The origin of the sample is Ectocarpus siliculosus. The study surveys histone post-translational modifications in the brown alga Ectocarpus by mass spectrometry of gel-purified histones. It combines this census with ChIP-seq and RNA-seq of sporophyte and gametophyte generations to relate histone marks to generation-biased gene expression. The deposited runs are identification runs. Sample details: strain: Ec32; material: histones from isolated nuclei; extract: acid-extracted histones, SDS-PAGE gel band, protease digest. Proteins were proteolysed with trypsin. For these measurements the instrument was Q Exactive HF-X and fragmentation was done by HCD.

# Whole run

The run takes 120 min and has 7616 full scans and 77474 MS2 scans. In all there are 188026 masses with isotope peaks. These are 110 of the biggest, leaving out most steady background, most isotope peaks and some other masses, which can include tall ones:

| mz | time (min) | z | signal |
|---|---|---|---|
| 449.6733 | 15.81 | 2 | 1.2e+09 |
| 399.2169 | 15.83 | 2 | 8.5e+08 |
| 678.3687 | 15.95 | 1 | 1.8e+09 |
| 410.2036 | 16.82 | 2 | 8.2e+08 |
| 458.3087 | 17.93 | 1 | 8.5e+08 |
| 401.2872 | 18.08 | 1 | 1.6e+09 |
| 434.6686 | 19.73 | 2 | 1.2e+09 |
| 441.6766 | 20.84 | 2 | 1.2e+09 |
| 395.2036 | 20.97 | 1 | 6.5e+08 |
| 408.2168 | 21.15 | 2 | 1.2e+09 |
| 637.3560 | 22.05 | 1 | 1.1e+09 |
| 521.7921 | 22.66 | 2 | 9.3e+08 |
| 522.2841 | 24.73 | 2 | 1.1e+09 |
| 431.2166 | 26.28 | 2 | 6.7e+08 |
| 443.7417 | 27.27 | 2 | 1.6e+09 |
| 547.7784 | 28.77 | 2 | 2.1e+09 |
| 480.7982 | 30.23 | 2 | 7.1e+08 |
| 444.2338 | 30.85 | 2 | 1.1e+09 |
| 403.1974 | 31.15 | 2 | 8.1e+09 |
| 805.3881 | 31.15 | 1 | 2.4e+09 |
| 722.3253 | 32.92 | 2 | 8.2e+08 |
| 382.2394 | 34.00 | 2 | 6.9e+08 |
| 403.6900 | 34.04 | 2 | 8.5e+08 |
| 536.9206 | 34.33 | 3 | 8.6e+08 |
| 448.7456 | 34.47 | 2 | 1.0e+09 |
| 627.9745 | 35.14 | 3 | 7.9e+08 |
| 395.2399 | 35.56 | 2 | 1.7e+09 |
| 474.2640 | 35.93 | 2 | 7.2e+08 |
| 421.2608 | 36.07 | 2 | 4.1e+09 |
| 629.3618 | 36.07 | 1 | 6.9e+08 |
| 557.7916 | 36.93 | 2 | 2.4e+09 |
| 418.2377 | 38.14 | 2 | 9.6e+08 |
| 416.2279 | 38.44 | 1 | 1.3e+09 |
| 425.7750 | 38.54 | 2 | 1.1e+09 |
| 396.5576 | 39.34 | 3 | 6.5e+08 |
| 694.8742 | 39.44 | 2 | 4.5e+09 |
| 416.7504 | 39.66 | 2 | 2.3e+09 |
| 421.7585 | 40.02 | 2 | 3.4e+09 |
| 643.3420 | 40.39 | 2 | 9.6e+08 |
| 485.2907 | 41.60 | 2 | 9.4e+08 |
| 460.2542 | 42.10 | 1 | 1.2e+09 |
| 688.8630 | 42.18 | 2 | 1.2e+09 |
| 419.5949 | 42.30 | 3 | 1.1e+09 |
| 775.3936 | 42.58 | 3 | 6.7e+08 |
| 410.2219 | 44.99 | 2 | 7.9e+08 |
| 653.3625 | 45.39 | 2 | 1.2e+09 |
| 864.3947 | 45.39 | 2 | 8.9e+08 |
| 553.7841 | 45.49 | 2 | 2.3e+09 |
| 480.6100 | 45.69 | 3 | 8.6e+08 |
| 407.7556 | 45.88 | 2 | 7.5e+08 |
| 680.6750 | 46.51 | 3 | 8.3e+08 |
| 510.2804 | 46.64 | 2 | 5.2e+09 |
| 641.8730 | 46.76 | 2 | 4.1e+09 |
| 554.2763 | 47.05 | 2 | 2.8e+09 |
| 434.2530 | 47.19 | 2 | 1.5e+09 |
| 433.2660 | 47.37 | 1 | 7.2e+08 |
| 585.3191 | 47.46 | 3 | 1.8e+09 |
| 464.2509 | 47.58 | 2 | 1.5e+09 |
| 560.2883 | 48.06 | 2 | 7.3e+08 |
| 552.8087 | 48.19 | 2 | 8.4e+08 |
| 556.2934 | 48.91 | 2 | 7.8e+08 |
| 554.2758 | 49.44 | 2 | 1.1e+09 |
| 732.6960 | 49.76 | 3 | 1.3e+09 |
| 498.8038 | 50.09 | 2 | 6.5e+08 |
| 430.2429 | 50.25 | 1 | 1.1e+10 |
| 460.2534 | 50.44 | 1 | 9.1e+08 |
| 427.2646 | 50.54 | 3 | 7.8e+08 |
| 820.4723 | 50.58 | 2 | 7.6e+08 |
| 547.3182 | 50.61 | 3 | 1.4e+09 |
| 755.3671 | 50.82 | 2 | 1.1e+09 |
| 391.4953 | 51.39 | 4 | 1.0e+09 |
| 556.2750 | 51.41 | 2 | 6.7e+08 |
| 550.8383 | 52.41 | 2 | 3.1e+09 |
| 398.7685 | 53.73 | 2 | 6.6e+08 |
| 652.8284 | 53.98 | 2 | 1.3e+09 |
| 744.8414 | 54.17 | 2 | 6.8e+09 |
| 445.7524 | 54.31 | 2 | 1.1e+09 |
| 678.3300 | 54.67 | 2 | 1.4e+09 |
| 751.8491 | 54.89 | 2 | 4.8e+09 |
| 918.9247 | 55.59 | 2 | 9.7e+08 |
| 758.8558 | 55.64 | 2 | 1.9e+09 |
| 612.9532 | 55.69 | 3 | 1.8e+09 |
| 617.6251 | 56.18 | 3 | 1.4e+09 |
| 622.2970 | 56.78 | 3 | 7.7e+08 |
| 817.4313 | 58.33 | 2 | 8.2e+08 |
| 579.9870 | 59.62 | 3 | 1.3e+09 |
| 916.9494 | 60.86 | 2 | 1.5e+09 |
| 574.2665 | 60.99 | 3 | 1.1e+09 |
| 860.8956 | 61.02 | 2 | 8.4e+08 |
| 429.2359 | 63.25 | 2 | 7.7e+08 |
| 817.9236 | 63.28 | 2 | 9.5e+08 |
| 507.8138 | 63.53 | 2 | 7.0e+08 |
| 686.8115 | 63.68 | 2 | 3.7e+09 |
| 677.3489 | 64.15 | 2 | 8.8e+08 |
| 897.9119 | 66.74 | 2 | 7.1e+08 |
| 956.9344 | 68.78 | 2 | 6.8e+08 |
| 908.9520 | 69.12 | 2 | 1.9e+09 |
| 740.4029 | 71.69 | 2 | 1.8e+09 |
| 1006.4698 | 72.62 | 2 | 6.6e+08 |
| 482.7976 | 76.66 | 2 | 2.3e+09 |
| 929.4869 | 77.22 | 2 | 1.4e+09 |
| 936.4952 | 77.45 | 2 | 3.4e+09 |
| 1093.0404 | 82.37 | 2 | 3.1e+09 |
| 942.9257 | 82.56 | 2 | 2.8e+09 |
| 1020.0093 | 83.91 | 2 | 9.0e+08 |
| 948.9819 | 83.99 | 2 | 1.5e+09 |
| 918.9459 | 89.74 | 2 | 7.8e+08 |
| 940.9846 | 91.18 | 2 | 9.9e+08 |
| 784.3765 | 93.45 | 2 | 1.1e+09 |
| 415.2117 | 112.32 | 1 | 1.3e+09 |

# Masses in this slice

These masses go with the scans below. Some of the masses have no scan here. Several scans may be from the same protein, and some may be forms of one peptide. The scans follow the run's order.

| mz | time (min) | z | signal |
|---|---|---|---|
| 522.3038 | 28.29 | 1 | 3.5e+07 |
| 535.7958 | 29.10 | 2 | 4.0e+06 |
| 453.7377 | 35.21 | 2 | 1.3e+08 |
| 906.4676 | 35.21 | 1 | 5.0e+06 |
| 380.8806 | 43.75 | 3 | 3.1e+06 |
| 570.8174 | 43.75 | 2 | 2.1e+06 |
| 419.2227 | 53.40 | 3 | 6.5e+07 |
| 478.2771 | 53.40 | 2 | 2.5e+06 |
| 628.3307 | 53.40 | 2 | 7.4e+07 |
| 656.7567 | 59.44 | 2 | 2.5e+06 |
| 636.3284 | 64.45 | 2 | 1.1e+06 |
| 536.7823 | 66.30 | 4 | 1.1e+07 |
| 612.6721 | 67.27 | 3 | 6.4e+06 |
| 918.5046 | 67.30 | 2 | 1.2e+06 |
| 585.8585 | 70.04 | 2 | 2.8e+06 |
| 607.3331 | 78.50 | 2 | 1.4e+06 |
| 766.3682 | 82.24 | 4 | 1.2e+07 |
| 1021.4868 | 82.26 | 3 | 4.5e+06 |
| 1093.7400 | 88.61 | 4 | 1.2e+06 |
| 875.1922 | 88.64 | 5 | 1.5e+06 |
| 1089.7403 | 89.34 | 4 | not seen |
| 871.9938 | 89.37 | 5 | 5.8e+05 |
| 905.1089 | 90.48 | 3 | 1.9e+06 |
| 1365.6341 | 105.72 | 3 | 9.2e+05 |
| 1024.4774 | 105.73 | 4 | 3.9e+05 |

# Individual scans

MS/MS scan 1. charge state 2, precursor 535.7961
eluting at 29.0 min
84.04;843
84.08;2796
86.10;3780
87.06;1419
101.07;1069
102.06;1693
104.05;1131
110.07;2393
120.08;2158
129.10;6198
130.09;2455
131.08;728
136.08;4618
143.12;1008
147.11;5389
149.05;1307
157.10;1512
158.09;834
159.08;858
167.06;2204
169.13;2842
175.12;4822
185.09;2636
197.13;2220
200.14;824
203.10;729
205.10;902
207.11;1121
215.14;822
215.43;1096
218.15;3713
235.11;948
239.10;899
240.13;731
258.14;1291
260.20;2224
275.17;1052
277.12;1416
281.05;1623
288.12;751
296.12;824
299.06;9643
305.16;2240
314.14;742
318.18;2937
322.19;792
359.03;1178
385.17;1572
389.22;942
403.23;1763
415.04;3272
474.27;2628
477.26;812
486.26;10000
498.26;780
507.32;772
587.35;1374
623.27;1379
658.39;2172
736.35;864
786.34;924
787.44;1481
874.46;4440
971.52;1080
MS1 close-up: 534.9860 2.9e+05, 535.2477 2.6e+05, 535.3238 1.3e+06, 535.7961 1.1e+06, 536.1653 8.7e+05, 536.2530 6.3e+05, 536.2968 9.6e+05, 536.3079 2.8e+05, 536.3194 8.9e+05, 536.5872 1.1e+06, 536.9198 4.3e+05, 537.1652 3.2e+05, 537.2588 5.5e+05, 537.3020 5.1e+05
Possible sequences:
1. VPSEAIAGAQK	99%
Source protein: Short-chain dehydrogenase/reductase SDR (Esi_0238_0018, D7FSQ4)
Peaks accounted for:
* 486.26 = y10^2
* 129.10 = y1-H2O
* 147.11 = y1
* 874.46 = y9
* 86.10 = imm L/I
* 169.13 = a2
* 84.08 = imm K-NH3
* 474.27 = y5
* 130.09 = y1-NH3
* 197.13 = b2
* 658.39 = y7
* 403.23 = y4
* 102.06 = imm E
* 385.17 = int(PSEA)
* 787.44 = y8
* 587.35 = y6
* 258.14 = y2-NH3
* 971.52 = y10
* 101.07 = imm Q
* 275.17 = y2
* 84.04 = imm E-H2O
* 296.12 = int(PSE-H2O)
* 498.26 = int(PSEAI)
* 288.12 = int(SEA)
* 314.14 = int(PSE)

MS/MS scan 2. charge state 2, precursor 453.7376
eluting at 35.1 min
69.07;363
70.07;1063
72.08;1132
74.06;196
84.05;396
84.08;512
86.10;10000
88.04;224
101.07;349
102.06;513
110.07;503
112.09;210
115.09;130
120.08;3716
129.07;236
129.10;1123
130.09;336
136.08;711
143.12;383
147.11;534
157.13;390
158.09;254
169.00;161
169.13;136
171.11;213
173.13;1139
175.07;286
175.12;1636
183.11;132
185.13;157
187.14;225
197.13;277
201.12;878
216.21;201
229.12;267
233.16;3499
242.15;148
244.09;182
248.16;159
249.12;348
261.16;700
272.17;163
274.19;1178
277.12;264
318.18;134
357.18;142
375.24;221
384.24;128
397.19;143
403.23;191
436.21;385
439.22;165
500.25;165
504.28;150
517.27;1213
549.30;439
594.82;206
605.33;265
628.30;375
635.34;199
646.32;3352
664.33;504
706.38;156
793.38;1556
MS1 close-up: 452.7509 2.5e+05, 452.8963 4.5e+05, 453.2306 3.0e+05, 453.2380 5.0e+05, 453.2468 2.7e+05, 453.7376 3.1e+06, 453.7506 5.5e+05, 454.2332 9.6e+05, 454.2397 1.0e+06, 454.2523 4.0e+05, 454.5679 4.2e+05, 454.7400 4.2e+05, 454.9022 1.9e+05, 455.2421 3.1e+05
Possible sequences:
1. IFENEVR	95%
Source protein: Mannuronan C-5-epimerase 4 (MEP4, D8LC73)
Peaks accounted for:
* 86.10 = imm L/I
* 120.08 = imm F
* 233.16 = a2
* 646.32 = y5
* 175.12 = y1
* 793.38 = y6
* 517.27 = y4
* 274.19 = y2
* 72.08 = imm V
* 201.12 = int(EV-CO)
* 261.16 = b2
* 102.06 = imm E
* 84.05 = imm E-H2O
* 628.30 = y5-H2O
* 249.12 = int(FE-CO)
* 229.12 = int(EV)
* 277.12 = int(FE)
* 158.09 = y1-NH3
* 112.09 = imm R-NH3
* 403.23 = y3
* 244.09 = int(EN)
* 500.25 = y4-NH3
* 397.19 = y6^2

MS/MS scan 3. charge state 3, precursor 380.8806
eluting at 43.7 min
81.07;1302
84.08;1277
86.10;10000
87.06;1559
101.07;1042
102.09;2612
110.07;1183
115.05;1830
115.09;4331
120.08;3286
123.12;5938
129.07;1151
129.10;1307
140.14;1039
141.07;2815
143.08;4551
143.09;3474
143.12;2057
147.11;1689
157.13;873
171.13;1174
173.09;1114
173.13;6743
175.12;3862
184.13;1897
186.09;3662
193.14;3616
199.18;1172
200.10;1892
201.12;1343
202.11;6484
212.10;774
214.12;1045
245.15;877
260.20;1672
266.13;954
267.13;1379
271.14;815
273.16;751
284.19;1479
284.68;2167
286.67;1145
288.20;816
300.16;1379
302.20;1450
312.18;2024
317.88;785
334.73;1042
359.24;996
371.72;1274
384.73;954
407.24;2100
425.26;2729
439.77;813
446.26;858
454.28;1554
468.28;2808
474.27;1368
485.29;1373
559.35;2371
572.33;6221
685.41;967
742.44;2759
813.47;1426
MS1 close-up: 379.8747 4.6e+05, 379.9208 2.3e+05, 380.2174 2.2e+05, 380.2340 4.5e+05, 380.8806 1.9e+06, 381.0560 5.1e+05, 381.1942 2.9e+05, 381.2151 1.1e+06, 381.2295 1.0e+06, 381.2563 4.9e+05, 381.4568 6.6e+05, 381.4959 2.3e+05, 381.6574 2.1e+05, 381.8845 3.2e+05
Possible sequences:
1. GGAAAAGIFLHR	99%
Source protein: Mannuronan C-5-epimerase 4 (MEP4, D8LC73)
Peaks accounted for:
* 86.10 = imm L/I
* 572.33 = y4
* 175.12 = y1
* 186.09 = b3
* 120.08 = imm F
* 742.44 = y6
* 425.26 = y3
* 407.24 = y7^2
* 312.18 = y2
* 200.10 = int(GAA)
* 115.05 = b2
* 87.06 = a2
* 813.47 = y7
* 371.72 = y6^2
* 110.07 = imm H
* 286.67 = y4^2
* 214.12 = int(AAA)
* 685.41 = y5
* 271.14 = int(GAAA)

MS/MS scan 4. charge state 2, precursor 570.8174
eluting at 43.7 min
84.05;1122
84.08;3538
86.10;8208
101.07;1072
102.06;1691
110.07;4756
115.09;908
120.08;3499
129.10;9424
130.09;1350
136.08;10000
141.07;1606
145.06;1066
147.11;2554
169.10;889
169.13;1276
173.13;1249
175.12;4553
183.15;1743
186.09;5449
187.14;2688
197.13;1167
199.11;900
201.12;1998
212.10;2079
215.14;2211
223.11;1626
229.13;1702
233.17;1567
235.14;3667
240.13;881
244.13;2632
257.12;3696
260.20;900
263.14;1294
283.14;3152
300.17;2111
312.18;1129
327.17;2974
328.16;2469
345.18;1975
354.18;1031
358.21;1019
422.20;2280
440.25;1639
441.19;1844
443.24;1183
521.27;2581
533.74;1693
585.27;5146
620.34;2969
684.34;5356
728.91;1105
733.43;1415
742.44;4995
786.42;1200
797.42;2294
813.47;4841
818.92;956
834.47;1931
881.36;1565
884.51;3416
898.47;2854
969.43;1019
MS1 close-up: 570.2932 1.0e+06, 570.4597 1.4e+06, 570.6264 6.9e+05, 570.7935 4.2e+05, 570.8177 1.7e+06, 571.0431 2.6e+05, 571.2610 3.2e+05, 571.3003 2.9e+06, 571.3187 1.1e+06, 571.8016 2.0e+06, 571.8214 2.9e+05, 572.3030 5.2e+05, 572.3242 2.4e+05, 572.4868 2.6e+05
Same neutral mass as scan 3, at another charge and at about the same time. Recurring here: that scan's b3, y1, y2, y6 and y7.
Possible sequences:
1. GGAAAAGIFLHR	99%
Source protein: Mannuronan C-5-epimerase 4 (MEP4, D8LC73)
Peaks accounted for:
* 86.10 = imm L/I
* 186.09 = b3
* 742.44 = y6
* 813.47 = y7
* 110.07 = imm H
* 175.12 = y1
* 257.12 = b4
* 120.08 = imm F
* 884.51 = y8
* 328.16 = b5
* 300.17 = a5
* 229.13 = a4
* 312.18 = y2

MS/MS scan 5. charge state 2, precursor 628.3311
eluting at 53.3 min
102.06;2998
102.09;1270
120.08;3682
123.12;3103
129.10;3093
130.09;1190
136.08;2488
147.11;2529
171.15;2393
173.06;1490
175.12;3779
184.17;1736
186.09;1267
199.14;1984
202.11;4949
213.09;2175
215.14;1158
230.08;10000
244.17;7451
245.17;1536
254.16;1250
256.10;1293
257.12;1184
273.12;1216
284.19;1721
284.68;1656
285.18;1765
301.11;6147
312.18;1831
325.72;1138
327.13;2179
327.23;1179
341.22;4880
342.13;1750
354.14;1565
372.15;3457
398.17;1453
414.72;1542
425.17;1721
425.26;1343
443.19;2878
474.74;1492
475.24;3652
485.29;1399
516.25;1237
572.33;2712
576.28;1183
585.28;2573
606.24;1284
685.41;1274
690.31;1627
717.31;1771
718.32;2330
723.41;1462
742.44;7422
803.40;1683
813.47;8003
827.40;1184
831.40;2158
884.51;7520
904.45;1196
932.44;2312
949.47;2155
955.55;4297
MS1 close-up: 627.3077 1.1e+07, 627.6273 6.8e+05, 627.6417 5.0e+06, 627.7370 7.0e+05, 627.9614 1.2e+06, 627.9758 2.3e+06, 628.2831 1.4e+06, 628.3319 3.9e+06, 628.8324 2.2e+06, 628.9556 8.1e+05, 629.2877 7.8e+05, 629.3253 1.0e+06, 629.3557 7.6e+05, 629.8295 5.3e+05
Compared with scan 4, this peptide measures about 115.03 Da heavier. Shared peaks include scan 4's y1, y2, y6, y7 and y8. Moved by the same mass: scan 4's b3 to 301.11 (b4 here), b4 to 372.15 (b5 here), b5 to 443.19 (b6 here).
Possible sequences:
1. DGGAAAAGIFLHR	99%
Source protein: Mannuronan C-5-epimerase 4 (MEP4, D8LC73)
Peaks accounted for:
* 230.08 = b3
* 813.47 = y7
* 884.51 = y8
* 742.44 = y6
* 301.11 = b4
* 955.55 = y9
* 175.12 = y1
* 120.08 = imm F
* 372.15 = b5
* 443.19 = b6
* 572.33 = y4
* 831.40 = b10
* 312.18 = y2
* 425.17 = b6-H2O
* 354.14 = b5-H2O
* 173.06 = b2
* 425.26 = y3
* 685.41 = y5
* 186.09 = int(GGA)
* 273.12 = a4
* 257.12 = int(GGAA)

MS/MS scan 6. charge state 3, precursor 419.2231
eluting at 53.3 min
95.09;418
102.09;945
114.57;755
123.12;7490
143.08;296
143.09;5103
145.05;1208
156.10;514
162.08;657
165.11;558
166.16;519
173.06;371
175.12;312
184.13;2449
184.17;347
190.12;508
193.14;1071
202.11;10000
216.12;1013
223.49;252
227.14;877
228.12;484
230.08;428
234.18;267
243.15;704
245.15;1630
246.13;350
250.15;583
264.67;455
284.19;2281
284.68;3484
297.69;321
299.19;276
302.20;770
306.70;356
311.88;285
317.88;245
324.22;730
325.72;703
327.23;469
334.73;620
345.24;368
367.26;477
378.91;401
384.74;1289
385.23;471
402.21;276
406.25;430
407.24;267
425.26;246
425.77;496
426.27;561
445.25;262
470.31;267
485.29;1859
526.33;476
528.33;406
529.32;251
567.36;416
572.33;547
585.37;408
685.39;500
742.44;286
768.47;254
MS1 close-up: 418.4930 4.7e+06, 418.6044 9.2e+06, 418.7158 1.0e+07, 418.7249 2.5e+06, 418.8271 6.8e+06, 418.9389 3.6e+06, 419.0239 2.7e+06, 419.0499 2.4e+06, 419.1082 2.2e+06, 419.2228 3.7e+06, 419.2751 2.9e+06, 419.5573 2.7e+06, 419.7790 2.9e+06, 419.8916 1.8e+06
The same neutral mass as scan 5, at another charge and at about the same time. Recurring here: that scan's b2, b3, y1, y3, y4 and y6.
Possible sequences:
1. DGGAAAAGIFLHR	90%
Source protein: Mannuronan C-5-epimerase 4 (MEP4, D8LC73)
Peaks accounted for:
* 572.33 = y4
* 230.08 = b3
* 173.06 = b2
* 175.12 = y1
* 742.44 = y6
* 407.24 = y7^2
* 425.26 = y3

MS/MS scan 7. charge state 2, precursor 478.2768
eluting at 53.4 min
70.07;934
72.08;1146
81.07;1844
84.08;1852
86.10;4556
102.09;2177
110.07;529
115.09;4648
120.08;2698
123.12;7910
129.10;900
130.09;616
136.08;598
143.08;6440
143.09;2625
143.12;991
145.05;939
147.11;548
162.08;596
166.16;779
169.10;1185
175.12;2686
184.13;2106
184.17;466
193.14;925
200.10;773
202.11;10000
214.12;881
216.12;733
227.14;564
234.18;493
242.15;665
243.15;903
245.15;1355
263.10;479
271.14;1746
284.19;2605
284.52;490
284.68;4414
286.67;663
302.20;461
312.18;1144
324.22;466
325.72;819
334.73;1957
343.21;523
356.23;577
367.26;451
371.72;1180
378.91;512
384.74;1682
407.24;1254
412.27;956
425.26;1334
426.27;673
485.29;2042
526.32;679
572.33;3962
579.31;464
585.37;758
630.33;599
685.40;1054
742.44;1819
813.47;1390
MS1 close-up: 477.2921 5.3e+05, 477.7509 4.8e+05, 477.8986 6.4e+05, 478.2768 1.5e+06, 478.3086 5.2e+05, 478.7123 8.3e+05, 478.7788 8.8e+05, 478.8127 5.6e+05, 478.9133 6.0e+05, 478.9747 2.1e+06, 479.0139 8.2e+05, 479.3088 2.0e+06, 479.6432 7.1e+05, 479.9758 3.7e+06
Against scan 3, this peptide measures about 185.08 Da lighter. Shared peaks include scan 3's y2, y3, y4, y4^2, y6, y6^2, y7 and y7^2.
Possible sequences:
1. AAAGIFLHR	99%
Source protein: Mannuronan C-5-epimerase 4 (MEP4, D8LC73)
Peaks accounted for:
* 143.08 = b2
* 115.09 = a2
* 86.10 = imm L/I
* 572.33 = y4
* 120.08 = imm F
* 175.12 = y1
* 742.44 = y6
* 271.14 = b4
* 813.47 = y7
* 425.26 = y3
* 407.24 = y7^2
* 371.72 = y6^2
* 312.18 = y2
* 243.15 = a4
* 214.12 = b3
* 200.10 = int(AAG)
* 242.15 = int(AGI)
* 286.67 = y4^2
* 110.07 = imm H
* 343.21 = y5^2

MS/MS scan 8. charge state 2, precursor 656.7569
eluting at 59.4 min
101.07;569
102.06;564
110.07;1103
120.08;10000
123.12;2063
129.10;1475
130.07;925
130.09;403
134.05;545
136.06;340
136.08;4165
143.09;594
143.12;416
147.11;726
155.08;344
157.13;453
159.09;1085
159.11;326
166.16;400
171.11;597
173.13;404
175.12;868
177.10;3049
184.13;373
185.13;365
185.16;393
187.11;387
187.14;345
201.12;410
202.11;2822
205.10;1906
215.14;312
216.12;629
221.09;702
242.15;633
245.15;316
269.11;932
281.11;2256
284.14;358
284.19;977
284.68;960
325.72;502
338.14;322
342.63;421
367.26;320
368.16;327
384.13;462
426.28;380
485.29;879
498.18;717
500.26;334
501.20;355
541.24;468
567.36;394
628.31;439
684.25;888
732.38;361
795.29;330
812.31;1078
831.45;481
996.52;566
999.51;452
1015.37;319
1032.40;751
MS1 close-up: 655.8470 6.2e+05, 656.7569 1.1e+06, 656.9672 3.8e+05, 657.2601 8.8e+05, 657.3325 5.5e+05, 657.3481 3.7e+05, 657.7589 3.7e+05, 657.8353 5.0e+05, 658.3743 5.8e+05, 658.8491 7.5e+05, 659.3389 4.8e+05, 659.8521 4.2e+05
Possible sequences:
1. MHDNWQYGFD	99%
Source protein: Mannuronan C-5-epimerase 4 (MEP4, D8LC73)
Peaks accounted for:
* 120.08 = imm F
* 136.08 = imm Y
* 177.10 = int(GF-CO)
* 281.11 = y2
* 205.10 = int(GF)
* 110.07 = imm H
* 159.09 = imm W
* 812.31 = b6
* 269.11 = b2
* 684.25 = b5
* 1032.40 = b8
* 498.18 = b4
* 221.09 = int(YG)
* 101.07 = imm Q
* 134.05 = y1
* 384.13 = b3
* 342.63 = b5^2
* 501.20 = y4
* 795.29 = b6-NH3
* 368.16 = int(YGF)
* 338.14 = y3
* 1015.37 = b8-NH3

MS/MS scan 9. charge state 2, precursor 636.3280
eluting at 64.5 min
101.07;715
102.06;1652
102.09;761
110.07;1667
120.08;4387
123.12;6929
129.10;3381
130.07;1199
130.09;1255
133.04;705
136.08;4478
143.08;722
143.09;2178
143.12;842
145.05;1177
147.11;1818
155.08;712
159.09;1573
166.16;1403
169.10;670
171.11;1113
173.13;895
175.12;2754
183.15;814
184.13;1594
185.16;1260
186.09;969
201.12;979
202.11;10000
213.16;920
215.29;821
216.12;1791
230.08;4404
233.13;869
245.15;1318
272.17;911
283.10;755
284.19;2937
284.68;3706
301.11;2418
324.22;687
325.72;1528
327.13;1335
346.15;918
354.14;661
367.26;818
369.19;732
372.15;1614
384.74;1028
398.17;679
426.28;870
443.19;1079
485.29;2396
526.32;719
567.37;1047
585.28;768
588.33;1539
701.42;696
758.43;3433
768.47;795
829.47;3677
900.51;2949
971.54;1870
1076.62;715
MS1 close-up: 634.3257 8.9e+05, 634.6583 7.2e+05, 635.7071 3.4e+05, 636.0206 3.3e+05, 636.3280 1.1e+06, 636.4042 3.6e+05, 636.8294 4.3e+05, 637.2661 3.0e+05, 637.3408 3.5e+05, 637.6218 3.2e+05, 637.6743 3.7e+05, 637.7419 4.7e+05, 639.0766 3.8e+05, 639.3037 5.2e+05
Relative to scan 5, this peptide measures about 15.99 Da heavier. Shared peaks include scan 5's b3, b4, b5, b6 and y1. Moved by the same mass: scan 5's y4 to 588.33, y5 to 701.42, y6 to 758.43, y7 to 829.47, y8 to 900.51.
Possible sequences:
1. DGGAAAAGIFLH(ox)R	70%
Source protein: Mannuronan C-5-epimerase 4 (MEP4, D8LC73), if the peptide is right
Peaks accounted for:
* 230.08 = b3
* 120.08 = imm F
* 829.47 = y7
* 758.43 = y6
* 900.51 = y8
* 175.12 = y1
* 301.11 = b4
* 971.54 = y9
* 110.07 = imm H
* 372.15 = b5
* 588.33 = y4
* 443.19 = b6
* 186.09 = int(GGA)
* 283.10 = b4-H2O
* 701.42 = y5
* 354.14 = b5-H2O

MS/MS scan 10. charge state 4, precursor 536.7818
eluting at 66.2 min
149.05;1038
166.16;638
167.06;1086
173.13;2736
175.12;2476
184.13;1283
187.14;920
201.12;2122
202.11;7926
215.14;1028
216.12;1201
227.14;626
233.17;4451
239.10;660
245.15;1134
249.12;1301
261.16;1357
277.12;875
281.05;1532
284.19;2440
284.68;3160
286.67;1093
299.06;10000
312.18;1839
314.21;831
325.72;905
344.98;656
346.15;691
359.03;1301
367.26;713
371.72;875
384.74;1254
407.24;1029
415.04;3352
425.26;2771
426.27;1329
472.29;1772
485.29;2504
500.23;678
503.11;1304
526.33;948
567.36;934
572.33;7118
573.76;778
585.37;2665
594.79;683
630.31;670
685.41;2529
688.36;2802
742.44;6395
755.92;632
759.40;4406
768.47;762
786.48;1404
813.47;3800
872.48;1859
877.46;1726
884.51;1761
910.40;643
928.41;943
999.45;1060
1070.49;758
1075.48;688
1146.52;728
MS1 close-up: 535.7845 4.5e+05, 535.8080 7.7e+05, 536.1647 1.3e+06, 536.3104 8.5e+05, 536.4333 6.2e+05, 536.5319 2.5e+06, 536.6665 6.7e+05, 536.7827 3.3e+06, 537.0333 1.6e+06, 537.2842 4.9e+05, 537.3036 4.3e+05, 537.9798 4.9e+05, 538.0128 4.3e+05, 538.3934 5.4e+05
Possible sequences:
1. IFENEVRDGGAAAAGIFLHR selected as M+1	99%
Source protein: Mannuronan C-5-epimerase 4 (MEP4, D8LC73)
Peaks accounted for:
* 572.33 = y4
* 742.44 = y6
* 233.17 = a2
* 813.47 = y7
* 425.26 = y3
* 685.41 = y5
* 175.12 = y1
* 312.18 = y2
* 884.51 = y8
* 877.46 = y17^2
* 261.16 = b2
* 286.67 = y4^2
* 407.24 = y7^2
* 371.72 = y6^2
* 594.79 = b11^2
* 630.31 = b12^2
* 755.92 = y15^2

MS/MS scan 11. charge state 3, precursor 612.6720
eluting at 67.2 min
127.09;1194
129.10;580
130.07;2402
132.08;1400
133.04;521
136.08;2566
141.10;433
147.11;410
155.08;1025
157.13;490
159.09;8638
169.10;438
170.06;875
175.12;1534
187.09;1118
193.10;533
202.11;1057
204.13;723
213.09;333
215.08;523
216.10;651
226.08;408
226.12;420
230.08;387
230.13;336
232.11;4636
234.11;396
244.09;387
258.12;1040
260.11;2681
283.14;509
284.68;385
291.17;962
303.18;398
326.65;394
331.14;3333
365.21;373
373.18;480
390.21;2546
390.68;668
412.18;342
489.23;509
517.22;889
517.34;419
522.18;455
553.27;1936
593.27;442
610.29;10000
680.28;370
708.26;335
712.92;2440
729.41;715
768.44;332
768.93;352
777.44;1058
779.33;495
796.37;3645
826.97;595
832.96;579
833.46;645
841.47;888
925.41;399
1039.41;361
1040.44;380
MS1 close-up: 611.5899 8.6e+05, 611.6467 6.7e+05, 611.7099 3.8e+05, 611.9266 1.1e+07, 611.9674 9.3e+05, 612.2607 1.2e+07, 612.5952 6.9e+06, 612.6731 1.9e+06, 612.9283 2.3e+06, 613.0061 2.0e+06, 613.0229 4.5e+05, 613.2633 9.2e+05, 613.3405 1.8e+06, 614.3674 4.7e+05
Possible sequences:
1. GPQEPVRPFVPDLLSGK	99%
Source protein: Short-chain dehydrogenase/reductase SDR (Esi_0238_0018, D7FSQ4)
Peaks accounted for:
* 712.92 = y13^2
* 127.09 = a2
* 777.44 = y14^2
* 155.08 = b2
* 291.17 = y3
* 841.47 = y15^2
* 204.13 = y2
* 729.41 = y7
* 833.46 = y15-NH3^2+i
* 129.10 = y1-H2O
* 832.96 = y15-NH3^2
* 283.14 = b3
* 517.34 = y5
* 147.11 = y1
* 365.21 = y7^2
* 768.93 = y14-NH3^2
* 412.18 = b4
* 768.44 = y14-H2O^2
Probable second peptide in the scan: C(cam)VAWYDNEWGYSQR, charge 3, m/z 611.93; its peaks: y1 175.12, b2 260.11, y2 303.18, b3 331.14, b4 517.22, y4 553.27, y5 610.29, b5 680.28, y6 796.37, y7 925.41

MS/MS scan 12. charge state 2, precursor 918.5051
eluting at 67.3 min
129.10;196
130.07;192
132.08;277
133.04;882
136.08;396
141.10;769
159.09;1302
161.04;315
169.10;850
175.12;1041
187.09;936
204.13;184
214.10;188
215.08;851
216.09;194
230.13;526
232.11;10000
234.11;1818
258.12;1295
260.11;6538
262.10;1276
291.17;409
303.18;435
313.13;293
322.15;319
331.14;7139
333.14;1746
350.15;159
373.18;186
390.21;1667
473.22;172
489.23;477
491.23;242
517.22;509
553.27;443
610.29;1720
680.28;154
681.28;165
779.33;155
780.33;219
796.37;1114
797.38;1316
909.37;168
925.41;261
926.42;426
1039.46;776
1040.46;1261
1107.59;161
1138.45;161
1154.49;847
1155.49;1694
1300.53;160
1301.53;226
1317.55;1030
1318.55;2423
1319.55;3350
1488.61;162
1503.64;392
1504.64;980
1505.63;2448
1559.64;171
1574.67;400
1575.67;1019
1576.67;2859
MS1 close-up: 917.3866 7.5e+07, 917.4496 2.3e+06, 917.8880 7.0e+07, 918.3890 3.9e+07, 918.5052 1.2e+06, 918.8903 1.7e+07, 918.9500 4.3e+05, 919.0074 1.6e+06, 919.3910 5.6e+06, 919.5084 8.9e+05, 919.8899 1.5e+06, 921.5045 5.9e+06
Possible sequences:
1. GPQEPVRPFVPDLLSGK	60%
2. AIVASSSRPHRQRSQR	5%
More than one sequence is compatible with the scan.
Source protein: Short-chain dehydrogenase/reductase SDR (Esi_0238_0018, D7FSQ4), if the peptide is right
Fragments explained for the first candidate:
* 291.17 = y3
* 491.23 = b5-H2O
* 129.10 = y1-H2O
* 204.13 = y2
* 1107.59 = b10
Probable second peptide in the scan: C(cam)VAWYDNEWGYSQR, charge 2, m/z 917.39; its peaks: y1 175.12, b2 260.11, y2 303.18, b3 331.14, y3 390.21, b4 517.22, y4 553.27, y5 610.29, y6 796.37, y7 925.41, y8 1039.46, y9 1154.49, y10 1317.55, y11 1503.64, y12 1574.67

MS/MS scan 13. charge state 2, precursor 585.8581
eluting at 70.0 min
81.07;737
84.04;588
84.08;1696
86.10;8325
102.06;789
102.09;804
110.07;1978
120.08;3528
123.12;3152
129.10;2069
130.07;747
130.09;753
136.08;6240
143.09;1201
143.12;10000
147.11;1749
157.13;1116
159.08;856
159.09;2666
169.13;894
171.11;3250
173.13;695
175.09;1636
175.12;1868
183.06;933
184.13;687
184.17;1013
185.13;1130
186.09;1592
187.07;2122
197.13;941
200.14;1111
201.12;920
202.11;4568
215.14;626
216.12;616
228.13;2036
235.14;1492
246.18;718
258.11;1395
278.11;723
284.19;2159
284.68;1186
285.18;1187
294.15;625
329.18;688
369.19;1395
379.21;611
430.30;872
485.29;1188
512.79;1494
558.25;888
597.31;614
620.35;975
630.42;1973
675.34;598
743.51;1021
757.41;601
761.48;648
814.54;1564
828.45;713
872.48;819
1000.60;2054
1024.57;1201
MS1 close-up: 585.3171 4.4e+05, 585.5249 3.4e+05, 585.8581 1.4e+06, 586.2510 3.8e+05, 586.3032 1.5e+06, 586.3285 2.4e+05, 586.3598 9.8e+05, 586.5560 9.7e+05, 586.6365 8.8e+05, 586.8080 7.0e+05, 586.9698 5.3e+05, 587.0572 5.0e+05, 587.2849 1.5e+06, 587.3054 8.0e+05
Possible sequences:
1. GIGEAITVALVK	99%
Source protein: Short-chain dehydrogenase/reductase SDR (Esi_0238_0018, D7FSQ4)
Peaks accounted for:
* 143.12 = a2
* 86.10 = imm L/I
* 171.11 = b2
* 129.10 = y1-H2O
* 1000.60 = y10
* 228.13 = b3
* 630.42 = y6
* 147.11 = y1
* 84.08 = imm K-NH3
* 814.54 = y8
* 258.11 = int(GEA)
* 200.14 = a3
* 430.30 = y4
* 102.06 = imm E
* 130.09 = y1-NH3
* 246.18 = y2
* 84.04 = imm E-H2O

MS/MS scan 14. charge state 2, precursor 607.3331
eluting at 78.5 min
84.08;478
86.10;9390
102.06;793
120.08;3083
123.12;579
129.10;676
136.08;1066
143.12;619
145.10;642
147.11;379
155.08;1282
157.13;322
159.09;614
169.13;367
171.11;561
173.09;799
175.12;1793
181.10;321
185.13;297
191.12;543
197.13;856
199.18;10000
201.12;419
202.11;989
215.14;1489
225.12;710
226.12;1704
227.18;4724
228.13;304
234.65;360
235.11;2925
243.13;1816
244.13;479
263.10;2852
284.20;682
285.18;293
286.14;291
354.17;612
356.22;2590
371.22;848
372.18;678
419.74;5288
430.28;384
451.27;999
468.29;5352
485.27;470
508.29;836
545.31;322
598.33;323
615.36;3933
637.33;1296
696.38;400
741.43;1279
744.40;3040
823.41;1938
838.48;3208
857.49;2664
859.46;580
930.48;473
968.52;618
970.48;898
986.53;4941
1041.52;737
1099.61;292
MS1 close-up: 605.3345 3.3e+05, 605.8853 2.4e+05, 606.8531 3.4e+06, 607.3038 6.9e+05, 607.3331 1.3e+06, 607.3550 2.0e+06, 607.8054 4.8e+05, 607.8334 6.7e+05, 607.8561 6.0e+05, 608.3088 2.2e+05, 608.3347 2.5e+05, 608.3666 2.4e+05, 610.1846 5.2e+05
Possible sequences:
1. DFLPPVDAALR	99%
Source protein: Glutathione S-transferase (GST, D8LIX7)
Peaks accounted for:
* 86.10 = imm L/I
* 419.74 = y8^2
* 838.48 = y8
* 120.08 = imm F
* 235.11 = a2
* 263.10 = b2
* 175.12 = y1
* 741.43 = y7
* 371.22 = y7^2
* 430.28 = y4
* 598.33 = p-H2O^2
* 545.31 = y5
* 286.14 = int(VDA)
Probable second peptide in the scan: LIELEFPPVR, charge 2, m/z 606.85; its peaks: b2 227.18, b3 356.22, y4 468.29, y5 615.36, y6 744.40, y7 857.49, y8 986.53, y9 1099.61

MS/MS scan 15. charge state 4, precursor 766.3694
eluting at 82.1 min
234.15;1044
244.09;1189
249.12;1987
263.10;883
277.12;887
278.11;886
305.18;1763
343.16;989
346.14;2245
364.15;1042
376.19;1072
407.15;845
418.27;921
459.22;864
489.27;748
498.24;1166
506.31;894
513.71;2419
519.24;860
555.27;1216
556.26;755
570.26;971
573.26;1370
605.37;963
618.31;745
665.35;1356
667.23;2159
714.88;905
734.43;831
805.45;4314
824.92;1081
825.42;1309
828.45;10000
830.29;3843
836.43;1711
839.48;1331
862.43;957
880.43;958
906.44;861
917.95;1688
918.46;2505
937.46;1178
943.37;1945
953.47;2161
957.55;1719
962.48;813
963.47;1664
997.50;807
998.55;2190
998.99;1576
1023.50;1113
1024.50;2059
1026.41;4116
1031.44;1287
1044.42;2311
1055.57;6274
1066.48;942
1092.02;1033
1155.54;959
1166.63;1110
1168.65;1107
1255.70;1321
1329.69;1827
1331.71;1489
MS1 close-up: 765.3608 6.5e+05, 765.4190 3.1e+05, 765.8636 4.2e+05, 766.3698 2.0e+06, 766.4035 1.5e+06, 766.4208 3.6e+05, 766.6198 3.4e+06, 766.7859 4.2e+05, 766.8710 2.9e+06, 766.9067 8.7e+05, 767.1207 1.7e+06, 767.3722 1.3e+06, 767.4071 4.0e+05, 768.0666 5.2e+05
Possible sequences:
1. PHDDSDYLTIAYNEVYNNVNHGIIASK	99%
Source protein: Mannuronan C-5-epimerase 4 (MEP4, D8LC73)
Peaks accounted for:
* 1026.41 = b9-H2O
* 830.29 = b7
* 918.46 = y16^2+i
* 513.71 = b9-H2O^2
* 1044.42 = b9
* 953.47 = y17^2
* 667.23 = b6
* 943.37 = b8
* 1329.69 = y12
* 305.18 = y3
* 836.43 = y15^2
* 917.95 = y16^2
* 665.35 = y12^2
* 839.48 = y8
* 1166.63 = y11
* 234.15 = y2
* 343.16 = int(NEV)
* 570.26 = b10-H2O^2
* 418.27 = y4
* 714.88 = y13^2
* 407.15 = int(YNE)

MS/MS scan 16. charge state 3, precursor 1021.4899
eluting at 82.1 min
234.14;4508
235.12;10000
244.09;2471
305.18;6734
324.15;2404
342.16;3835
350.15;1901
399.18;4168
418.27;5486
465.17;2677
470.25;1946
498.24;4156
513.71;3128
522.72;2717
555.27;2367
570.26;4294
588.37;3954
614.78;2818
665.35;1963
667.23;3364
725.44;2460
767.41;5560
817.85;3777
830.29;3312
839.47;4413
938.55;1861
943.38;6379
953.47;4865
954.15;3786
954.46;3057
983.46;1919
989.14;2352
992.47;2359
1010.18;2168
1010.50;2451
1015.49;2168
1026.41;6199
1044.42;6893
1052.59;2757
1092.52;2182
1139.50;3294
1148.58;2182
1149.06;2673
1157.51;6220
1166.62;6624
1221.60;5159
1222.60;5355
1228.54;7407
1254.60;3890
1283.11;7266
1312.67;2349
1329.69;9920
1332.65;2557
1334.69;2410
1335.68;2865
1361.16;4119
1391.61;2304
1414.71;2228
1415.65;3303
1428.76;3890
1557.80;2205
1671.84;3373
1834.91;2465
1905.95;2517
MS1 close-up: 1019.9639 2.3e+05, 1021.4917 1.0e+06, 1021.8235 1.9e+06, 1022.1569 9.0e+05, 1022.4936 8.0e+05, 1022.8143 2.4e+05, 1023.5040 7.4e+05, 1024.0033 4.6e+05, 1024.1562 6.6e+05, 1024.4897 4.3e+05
The same neutral mass as scan 15, in a different charge state and at about the same time. Recurring here: that scan's y2, y3, y4, y8, y11, y12, y12^2 and y17^2.
Possible sequences:
1. PHDDSDYLTIAYNEVYNNVNHGIIASK	98%
Source protein: Mannuronan C-5-epimerase 4 (MEP4, D8LC73)
Peaks accounted for:
* 235.12 = b2
* 1329.69 = y12
* 1228.54 = b11
* 1044.42 = b9
* 305.18 = y3
* 1166.62 = y11
* 943.38 = b8
* 1157.51 = b10
* 1026.41 = b9-H2O
* 418.27 = y4
* 953.47 = y17^2
* 234.14 = y2
* 839.47 = y8
* 570.26 = b10-H2O^2
* 588.37 = y6
* 1428.76 = y13
* 817.85 = b14^2
* 1671.84 = y15
* 667.23 = b6
* 830.29 = b7
* 1139.50 = b10-H2O
* 513.71 = b9-H2O^2
* 614.78 = b11^2
* 1052.59 = y10
* 522.72 = b9^2
* 465.17 = b4
* 1905.95 = y17
* 244.09 = int(NE)
* 1834.91 = y16
* 725.44 = y7
* 989.14 = y26^3
* 1312.67 = y12-NH3
* 1391.61 = b12
* 1557.80 = y14
* 1015.49 = p-H2O^3
* 665.35 = y12^2
* 350.15 = b3
* 938.55 = y9

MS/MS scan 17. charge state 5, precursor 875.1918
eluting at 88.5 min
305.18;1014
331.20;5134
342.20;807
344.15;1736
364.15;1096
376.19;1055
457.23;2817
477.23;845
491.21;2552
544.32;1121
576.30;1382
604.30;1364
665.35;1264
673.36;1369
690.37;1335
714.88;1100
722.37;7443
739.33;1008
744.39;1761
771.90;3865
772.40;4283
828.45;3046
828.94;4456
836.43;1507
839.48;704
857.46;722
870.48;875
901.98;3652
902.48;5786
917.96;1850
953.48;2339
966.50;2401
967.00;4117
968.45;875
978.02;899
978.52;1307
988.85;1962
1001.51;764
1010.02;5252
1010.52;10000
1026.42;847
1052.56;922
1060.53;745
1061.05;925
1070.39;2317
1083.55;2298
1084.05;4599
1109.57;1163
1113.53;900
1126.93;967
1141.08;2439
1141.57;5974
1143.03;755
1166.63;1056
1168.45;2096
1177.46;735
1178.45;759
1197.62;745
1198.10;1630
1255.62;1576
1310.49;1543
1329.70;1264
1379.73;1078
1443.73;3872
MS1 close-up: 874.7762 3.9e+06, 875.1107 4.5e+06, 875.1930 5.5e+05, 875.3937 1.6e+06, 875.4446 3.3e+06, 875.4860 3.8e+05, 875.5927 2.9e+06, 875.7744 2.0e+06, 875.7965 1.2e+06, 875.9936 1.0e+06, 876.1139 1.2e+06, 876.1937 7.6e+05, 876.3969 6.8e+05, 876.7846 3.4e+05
Against scan 15, the neutral mass is about 1309.47 Da heavier. Shared peaks include that scan's y8, y11, y12, y12^2, y13^2, y15^2, y16^2 and y17^2.
Possible sequences:
1. M(ox)HDNWQYGFDPHDDSDYLTIAYNEVYNNVNHGIIASK	90%
Source protein: Mannuronan C-5-epimerase 4 (MEP4, D8LC73)
Peaks accounted for:
* 1010.52 = y18^2+i
* 1010.02 = y18^2
* 953.48 = y17^2
* 1070.39 = b17^2
* 1168.45 = b19-H2O^2
* 988.85 = b16^2
* 917.96 = y16^2
* 1310.49 = b10
* 836.43 = y15^2
* 665.35 = y12^2
* 1329.70 = y12
* 714.88 = y13^2
* 1166.63 = y11
* 305.18 = y3
* 1126.93 = b18^2
* 1001.51 = y18-NH3^2
* 1178.45 = b9-NH3
* 1060.53 = y19^2
* 1177.46 = b19^2
* 839.48 = y8
Probable second peptide in the scan: IDIDFSEFIVPGAAVM(ox)REEGVPSK, charge 3, m/z 874.78; its peaks: y3 331.20, b3 342.20, b4 457.23, b5 604.30, y14 1443.73

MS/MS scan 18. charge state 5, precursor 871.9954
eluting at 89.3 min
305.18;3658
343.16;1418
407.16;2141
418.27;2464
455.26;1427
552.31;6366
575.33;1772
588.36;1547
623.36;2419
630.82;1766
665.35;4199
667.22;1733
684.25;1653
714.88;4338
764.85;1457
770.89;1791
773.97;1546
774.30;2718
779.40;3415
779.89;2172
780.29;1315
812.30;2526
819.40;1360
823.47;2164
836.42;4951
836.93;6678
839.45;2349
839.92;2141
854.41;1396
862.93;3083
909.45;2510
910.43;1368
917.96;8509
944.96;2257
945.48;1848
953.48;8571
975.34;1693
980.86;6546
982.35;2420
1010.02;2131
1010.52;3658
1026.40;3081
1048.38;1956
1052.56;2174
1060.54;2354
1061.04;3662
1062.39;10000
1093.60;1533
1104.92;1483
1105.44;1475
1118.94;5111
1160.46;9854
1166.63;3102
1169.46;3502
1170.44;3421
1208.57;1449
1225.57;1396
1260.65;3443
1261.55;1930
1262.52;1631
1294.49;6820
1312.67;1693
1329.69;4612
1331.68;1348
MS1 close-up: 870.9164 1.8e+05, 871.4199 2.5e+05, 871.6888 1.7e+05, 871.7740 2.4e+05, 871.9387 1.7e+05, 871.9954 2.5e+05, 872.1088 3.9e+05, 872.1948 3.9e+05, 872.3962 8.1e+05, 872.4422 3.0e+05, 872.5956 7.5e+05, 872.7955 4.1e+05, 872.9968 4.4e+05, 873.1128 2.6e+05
Relative to scan 17, the neutral mass is about 15.98 Da lighter. Shared peaks include scan 17's y12, y12^2, y13^2, y15^2, y16^2, y17^2, y18^2 and y19^2. Moved by the same mass, divided by the ion's charge: scan 17's b10 to 1294.49, b16^2 to 980.86, b17^2 to 1062.39, b18^2 to 1118.94, b19^2 to 1169.46.
Possible sequences:
1. MHDNWQYGFDPHDDSDYLTIAYNEVYNNVNHGIIASK	90%
Source protein: Mannuronan C-5-epimerase 4 (MEP4, D8LC73)
Peaks accounted for:
* 1062.39 = b17^2
* 1160.46 = b19-H2O^2
* 953.48 = y17^2
* 917.96 = y16^2
* 1294.49 = b10
* 836.93 = y15^2+i
* 980.86 = b16^2
* 1118.94 = b18^2
* 836.42 = y15^2
* 1329.69 = y12
* 714.88 = y13^2
* 665.35 = y12^2
* 1061.04 = y19^2+i
* 305.18 = y3
* 1010.52 = y18^2+i
* 1169.46 = b19^2
* 779.40 = y14^2
* 1166.63 = y11
* 812.30 = b6
* 909.45 = y16-NH3^2
* 418.27 = y4
* 1060.54 = y19^2
* 944.96 = y17-NH3^2
* 407.16 = int(YNE)
* 1010.02 = y18^2
* 770.89 = y14-NH3^2
* 667.22 = b5-NH3
* 1312.67 = y12-NH3
* 684.25 = b5
* 588.36 = y6
* 343.16 = int(NEV)

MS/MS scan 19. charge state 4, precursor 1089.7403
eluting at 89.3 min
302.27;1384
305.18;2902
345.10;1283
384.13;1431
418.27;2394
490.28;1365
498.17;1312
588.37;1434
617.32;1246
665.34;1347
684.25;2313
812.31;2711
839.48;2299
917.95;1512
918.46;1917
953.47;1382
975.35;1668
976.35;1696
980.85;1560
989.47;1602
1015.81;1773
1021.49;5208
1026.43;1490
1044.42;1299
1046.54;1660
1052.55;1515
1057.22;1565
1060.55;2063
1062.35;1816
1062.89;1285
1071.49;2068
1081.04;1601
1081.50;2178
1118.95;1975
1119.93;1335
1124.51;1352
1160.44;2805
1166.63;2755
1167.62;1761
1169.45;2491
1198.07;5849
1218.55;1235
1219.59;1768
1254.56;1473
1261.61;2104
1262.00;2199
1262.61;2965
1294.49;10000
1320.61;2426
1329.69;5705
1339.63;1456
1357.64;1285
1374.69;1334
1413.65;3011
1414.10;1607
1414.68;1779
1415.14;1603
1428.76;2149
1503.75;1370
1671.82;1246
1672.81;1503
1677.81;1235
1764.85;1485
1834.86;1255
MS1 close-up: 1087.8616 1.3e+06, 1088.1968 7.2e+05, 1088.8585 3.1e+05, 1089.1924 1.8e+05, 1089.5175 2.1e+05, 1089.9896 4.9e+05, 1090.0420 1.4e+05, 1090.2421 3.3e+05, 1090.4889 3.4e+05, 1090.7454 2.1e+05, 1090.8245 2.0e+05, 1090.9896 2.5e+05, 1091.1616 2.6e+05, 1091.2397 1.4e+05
Same neutral mass as scan 18, at another charge and at about the same time. Shared peaks include scan 18's y4, y6, y11, y12, y12^2, y16^2, y17^2 and y19^2.
Possible sequences:
1. MHDNWQYGFDPHDDSDYLTIAYNEVYNNVNHGIIASK	99%
Source protein: Mannuronan C-5-epimerase 4 (MEP4, D8LC73)
Peaks accounted for:
* 1294.49 = b10
* 1329.69 = y12
* 1021.49 = y27^3
* 305.18 = y3
* 1160.44 = b19-H2O^2
* 1166.63 = y11
* 812.31 = b6
* 1169.45 = b19^2
* 418.27 = y4
* 684.25 = b5
* 839.48 = y8
* 1428.76 = y13
* 1060.55 = y19^2
* 1118.95 = b18^2
* 1414.68 = y25^2
* 980.85 = b16^2
* 917.95 = y16^2
* 1672.81 = y15+i
* 588.37 = y6
* 384.13 = b3
* 953.47 = y17^2
* 665.34 = y12^2
* 498.17 = b4
* 1671.82 = y15

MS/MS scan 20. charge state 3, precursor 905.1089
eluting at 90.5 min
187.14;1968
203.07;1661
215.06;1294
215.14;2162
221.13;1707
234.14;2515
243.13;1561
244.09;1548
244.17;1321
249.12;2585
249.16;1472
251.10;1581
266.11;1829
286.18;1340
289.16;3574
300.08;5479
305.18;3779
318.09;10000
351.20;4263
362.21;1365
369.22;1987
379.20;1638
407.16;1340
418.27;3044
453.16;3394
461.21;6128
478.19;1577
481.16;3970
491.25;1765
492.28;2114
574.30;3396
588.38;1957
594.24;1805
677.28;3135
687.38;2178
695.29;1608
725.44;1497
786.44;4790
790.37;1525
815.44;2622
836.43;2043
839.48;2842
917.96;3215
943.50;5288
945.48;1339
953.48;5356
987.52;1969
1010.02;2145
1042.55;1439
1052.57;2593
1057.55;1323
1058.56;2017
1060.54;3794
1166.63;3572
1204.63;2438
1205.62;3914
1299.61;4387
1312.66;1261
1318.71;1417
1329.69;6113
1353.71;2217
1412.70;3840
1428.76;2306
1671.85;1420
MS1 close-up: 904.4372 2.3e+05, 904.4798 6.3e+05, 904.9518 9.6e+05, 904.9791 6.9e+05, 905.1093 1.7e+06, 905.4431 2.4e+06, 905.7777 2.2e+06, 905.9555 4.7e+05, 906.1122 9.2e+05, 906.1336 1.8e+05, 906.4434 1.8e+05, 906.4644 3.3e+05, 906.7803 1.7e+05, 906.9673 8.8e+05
Compared with scan 16, this peptide measures about 349.14 Da lighter. Shared peaks include scan 16's y3, y4, y8, y11, y12, y13, y15 and y17^2. Shifted by that mass: scan 16's b6 to 318.09 (b3 here), b7 to 481.16 (b4 here), b8 to 594.24 (b5 here), b9 to 695.29 (b6 here).
Possible sequences:
1. DSDYLTIAYNEVYNNVNHGIIASK	99%
Source protein: Mannuronan C-5-epimerase 4 (MEP4, D8LC73)
Peaks accounted for:
* 318.09 = b3
* 1329.69 = y12
* 300.08 = b3-H2O
* 953.48 = y17^2
* 481.16 = b4
* 1060.54 = y19^2
* 305.18 = y3
* 1166.63 = y11
* 453.16 = a4
* 917.96 = y16^2
* 677.28 = b6-H2O
* 418.27 = y4
* 839.48 = y8
* 234.14 = y2
* 1428.76 = y13
* 215.14 = int(LT)
* 1010.02 = y18^2
* 836.43 = y15^2
* 187.14 = int(LT-CO)
* 594.24 = b5
* 203.07 = b2
* 695.29 = b6
* 478.19 = int(AYNE)
* 244.09 = int(NE)
* 1671.85 = y15
* 286.18 = y6-NH3^2
* 407.16 = int(YNE)
* 1312.66 = y12-NH3

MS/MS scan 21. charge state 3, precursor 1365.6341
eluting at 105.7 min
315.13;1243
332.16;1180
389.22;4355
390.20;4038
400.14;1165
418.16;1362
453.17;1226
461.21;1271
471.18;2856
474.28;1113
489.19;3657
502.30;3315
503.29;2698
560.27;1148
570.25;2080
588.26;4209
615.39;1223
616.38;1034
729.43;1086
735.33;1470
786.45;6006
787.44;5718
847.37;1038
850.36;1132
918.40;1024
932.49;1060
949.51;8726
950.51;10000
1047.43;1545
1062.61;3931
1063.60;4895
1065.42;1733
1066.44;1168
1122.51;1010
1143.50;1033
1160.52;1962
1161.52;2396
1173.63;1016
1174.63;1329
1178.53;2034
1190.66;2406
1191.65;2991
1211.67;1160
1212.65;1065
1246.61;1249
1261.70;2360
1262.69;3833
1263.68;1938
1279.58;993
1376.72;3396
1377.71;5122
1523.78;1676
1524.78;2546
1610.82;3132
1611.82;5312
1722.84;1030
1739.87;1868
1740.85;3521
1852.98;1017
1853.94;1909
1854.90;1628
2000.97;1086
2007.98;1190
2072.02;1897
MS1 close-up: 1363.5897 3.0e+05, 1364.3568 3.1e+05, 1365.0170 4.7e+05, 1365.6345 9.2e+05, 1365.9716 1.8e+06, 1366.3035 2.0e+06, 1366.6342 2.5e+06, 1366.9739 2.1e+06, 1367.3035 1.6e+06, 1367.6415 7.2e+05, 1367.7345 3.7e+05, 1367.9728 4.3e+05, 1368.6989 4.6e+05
Possible sequences:
1. SSDGAAVFDNTITNM(ox)QDAGIAM(ox)LESFDAQIYGNIINGAK	99%
Source protein: Mannuronan C-5-epimerase 4 (MEP4, D8LC73)
Peaks accounted for:
* 949.51 = y9
* 786.45 = y8
* 1611.82 = y15+i
* 1377.71 = y13+i
* 389.22 = y4
* 588.26 = b7
* 1062.61 = y10
* 489.19 = b6
* 1376.72 = y13
* 502.30 = y5
* 1610.82 = y15
* 471.18 = b6-H2O
* 1524.78 = y14+i
* 1190.66 = y11
* 1161.52 = b12-NH3
* 1261.70 = y12
* 570.25 = b7-H2O
* 1178.53 = b12
* 1160.52 = b12-H2O
* 1739.87 = y16
* 1523.78 = y14
* 1047.43 = b11-H2O
* 735.33 = b8
* 418.16 = b5
* 1174.63 = y11-NH3+i
* 461.21 = int(AM(ox)LE)
* 315.13 = int(QDA)
* 615.39 = y6
* 332.16 = int(IAM(ox))
* 400.14 = b5-H2O
* 560.27 = a7
* 850.36 = b9
* 729.43 = y7
* 932.49 = y9-NH3
* 1722.84 = y16-NH3
* 1173.63 = y11-NH3
* 1279.58 = b13

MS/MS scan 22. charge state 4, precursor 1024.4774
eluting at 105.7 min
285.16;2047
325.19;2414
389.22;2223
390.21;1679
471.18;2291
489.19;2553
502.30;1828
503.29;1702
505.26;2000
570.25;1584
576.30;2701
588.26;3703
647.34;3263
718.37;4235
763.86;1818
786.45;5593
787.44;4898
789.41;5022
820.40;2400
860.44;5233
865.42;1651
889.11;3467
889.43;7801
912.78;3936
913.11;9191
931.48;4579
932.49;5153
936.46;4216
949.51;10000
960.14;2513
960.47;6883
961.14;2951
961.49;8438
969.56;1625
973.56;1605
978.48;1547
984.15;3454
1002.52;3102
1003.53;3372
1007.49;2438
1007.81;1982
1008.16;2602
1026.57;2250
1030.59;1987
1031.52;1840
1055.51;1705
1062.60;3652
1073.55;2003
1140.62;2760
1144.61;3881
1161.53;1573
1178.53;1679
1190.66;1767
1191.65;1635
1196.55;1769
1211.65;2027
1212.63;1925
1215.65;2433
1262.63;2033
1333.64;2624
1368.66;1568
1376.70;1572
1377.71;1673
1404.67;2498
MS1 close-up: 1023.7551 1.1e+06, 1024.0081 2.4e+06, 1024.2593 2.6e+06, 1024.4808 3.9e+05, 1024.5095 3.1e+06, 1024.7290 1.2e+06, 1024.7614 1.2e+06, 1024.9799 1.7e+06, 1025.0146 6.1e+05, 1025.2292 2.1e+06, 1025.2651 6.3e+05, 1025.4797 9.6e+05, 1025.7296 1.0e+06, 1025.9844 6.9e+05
The same neutral mass as scan 21, in a different charge state and at about the same time. Recurring here: that scan's b12, y4, y5, y8, y9, y10, y11 and y13.
Possible sequences:
1. SSDGAAVFDNTITNM(ox)QDAGIAM(ox)LESFDAQIYGNIINGAK	90%
Source protein: Mannuronan C-5-epimerase 4 (MEP4, D8LC73)
Peaks accounted for:
* 949.51 = y9
* 786.45 = y8
* 932.49 = y9-NH3
* 588.26 = b7
* 1062.60 = y10
* 489.19 = b6
* 471.18 = b6-H2O
* 389.22 = y4
* 285.16 = int(GNI)
* 502.30 = y5
* 1190.66 = y11
* 1178.53 = b12
* 1377.71 = y13+i
* 570.25 = b7-H2O
* 1161.53 = b12-NH3
* 1376.70 = y13

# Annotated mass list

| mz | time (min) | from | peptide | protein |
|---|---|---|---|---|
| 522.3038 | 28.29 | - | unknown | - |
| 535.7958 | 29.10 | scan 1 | VPSEAIAGAQK | Short-chain dehydrogenase/reductase SDR (D7FSQ4) |
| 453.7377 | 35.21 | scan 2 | IFENEVR | MEP4 |
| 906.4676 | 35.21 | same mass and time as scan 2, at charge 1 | IFENEVR | MEP4 |
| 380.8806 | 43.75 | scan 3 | GGAAAAGIFLHR | MEP4 |
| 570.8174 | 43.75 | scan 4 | GGAAAAGIFLHR | MEP4 |
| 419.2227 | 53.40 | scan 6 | DGGAAAAGIFLHR | MEP4 |
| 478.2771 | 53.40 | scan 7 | AAAGIFLHR | MEP4 |
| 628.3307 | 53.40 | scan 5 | DGGAAAAGIFLHR | MEP4 |
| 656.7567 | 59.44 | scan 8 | MHDNWQYGFD | MEP4 |
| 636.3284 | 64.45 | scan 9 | DGGAAAAGIFLH(ox)R (uncertain) | MEP4, if the peptide is right |
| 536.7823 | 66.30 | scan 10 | IFENEVRDGGAAAAGIFLHR selected as M+1 | MEP4 |
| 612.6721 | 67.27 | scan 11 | GPQEPVRPFVPDLLSGK | Short-chain dehydrogenase/reductase SDR (D7FSQ4) |
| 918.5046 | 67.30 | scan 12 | GPQEPVRPFVPDLLSGK (uncertain) | Short-chain dehydrogenase/reductase SDR (D7FSQ4), if the peptide is right |
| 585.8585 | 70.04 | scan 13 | GIGEAITVALVK | Short-chain dehydrogenase/reductase SDR (D7FSQ4) |
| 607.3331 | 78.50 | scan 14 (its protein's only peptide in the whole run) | DFLPPVDAALR | GST (rests on one peptide) |
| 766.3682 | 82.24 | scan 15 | PHDDSDYLTIAYNEVYNNVNHGIIASK | MEP4 |
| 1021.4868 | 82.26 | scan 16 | PHDDSDYLTIAYNEVYNNVNHGIIASK | MEP4 |
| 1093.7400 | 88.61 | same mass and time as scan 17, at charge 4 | M(ox)HDNWQYGFDPHDDSDYLTIAYNEVYNNVNHGIIASK | MEP4 |
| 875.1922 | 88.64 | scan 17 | M(ox)HDNWQYGFDPHDDSDYLTIAYNEVYNNVNHGIIASK | MEP4 |
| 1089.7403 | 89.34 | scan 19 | MHDNWQYGFDPHDDSDYLTIAYNEVYNNVNHGIIASK | MEP4 |
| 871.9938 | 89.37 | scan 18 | MHDNWQYGFDPHDDSDYLTIAYNEVYNNVNHGIIASK | MEP4 |
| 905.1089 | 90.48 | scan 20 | DSDYLTIAYNEVYNNVNHGIIASK | MEP4 |
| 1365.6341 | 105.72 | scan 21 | SSDGAAVFDNTITNM(ox)QDAGIAM(ox)LESFDAQIYGNIINGAK | MEP4 |
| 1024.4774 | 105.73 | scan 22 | SSDGAAVFDNTITNM(ox)QDAGIAM(ox)LESFDAQIYGNIINGAK | MEP4 |

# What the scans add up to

- Scans 1, 11 and 13: 3 peptides of Short-chain dehydrogenase/reductase SDR (Esi_0238_0018, D7FSQ4). These scans cover residues 76-92, 102-113 and 155-165 of its 340 residues. Scan 12 may belong here too.
- Scans 2, 3, 4, 5, 6, 7, 8, 10, 15, 16, 17, 18, 19, 20, 21 and 22: 10 peptides of Mannuronan C-5-epimerase 4 (MEP4, D8LC73). These scans cover residues 665-701 and 708-766 of its 885 residues. Scan 9 may belong here too.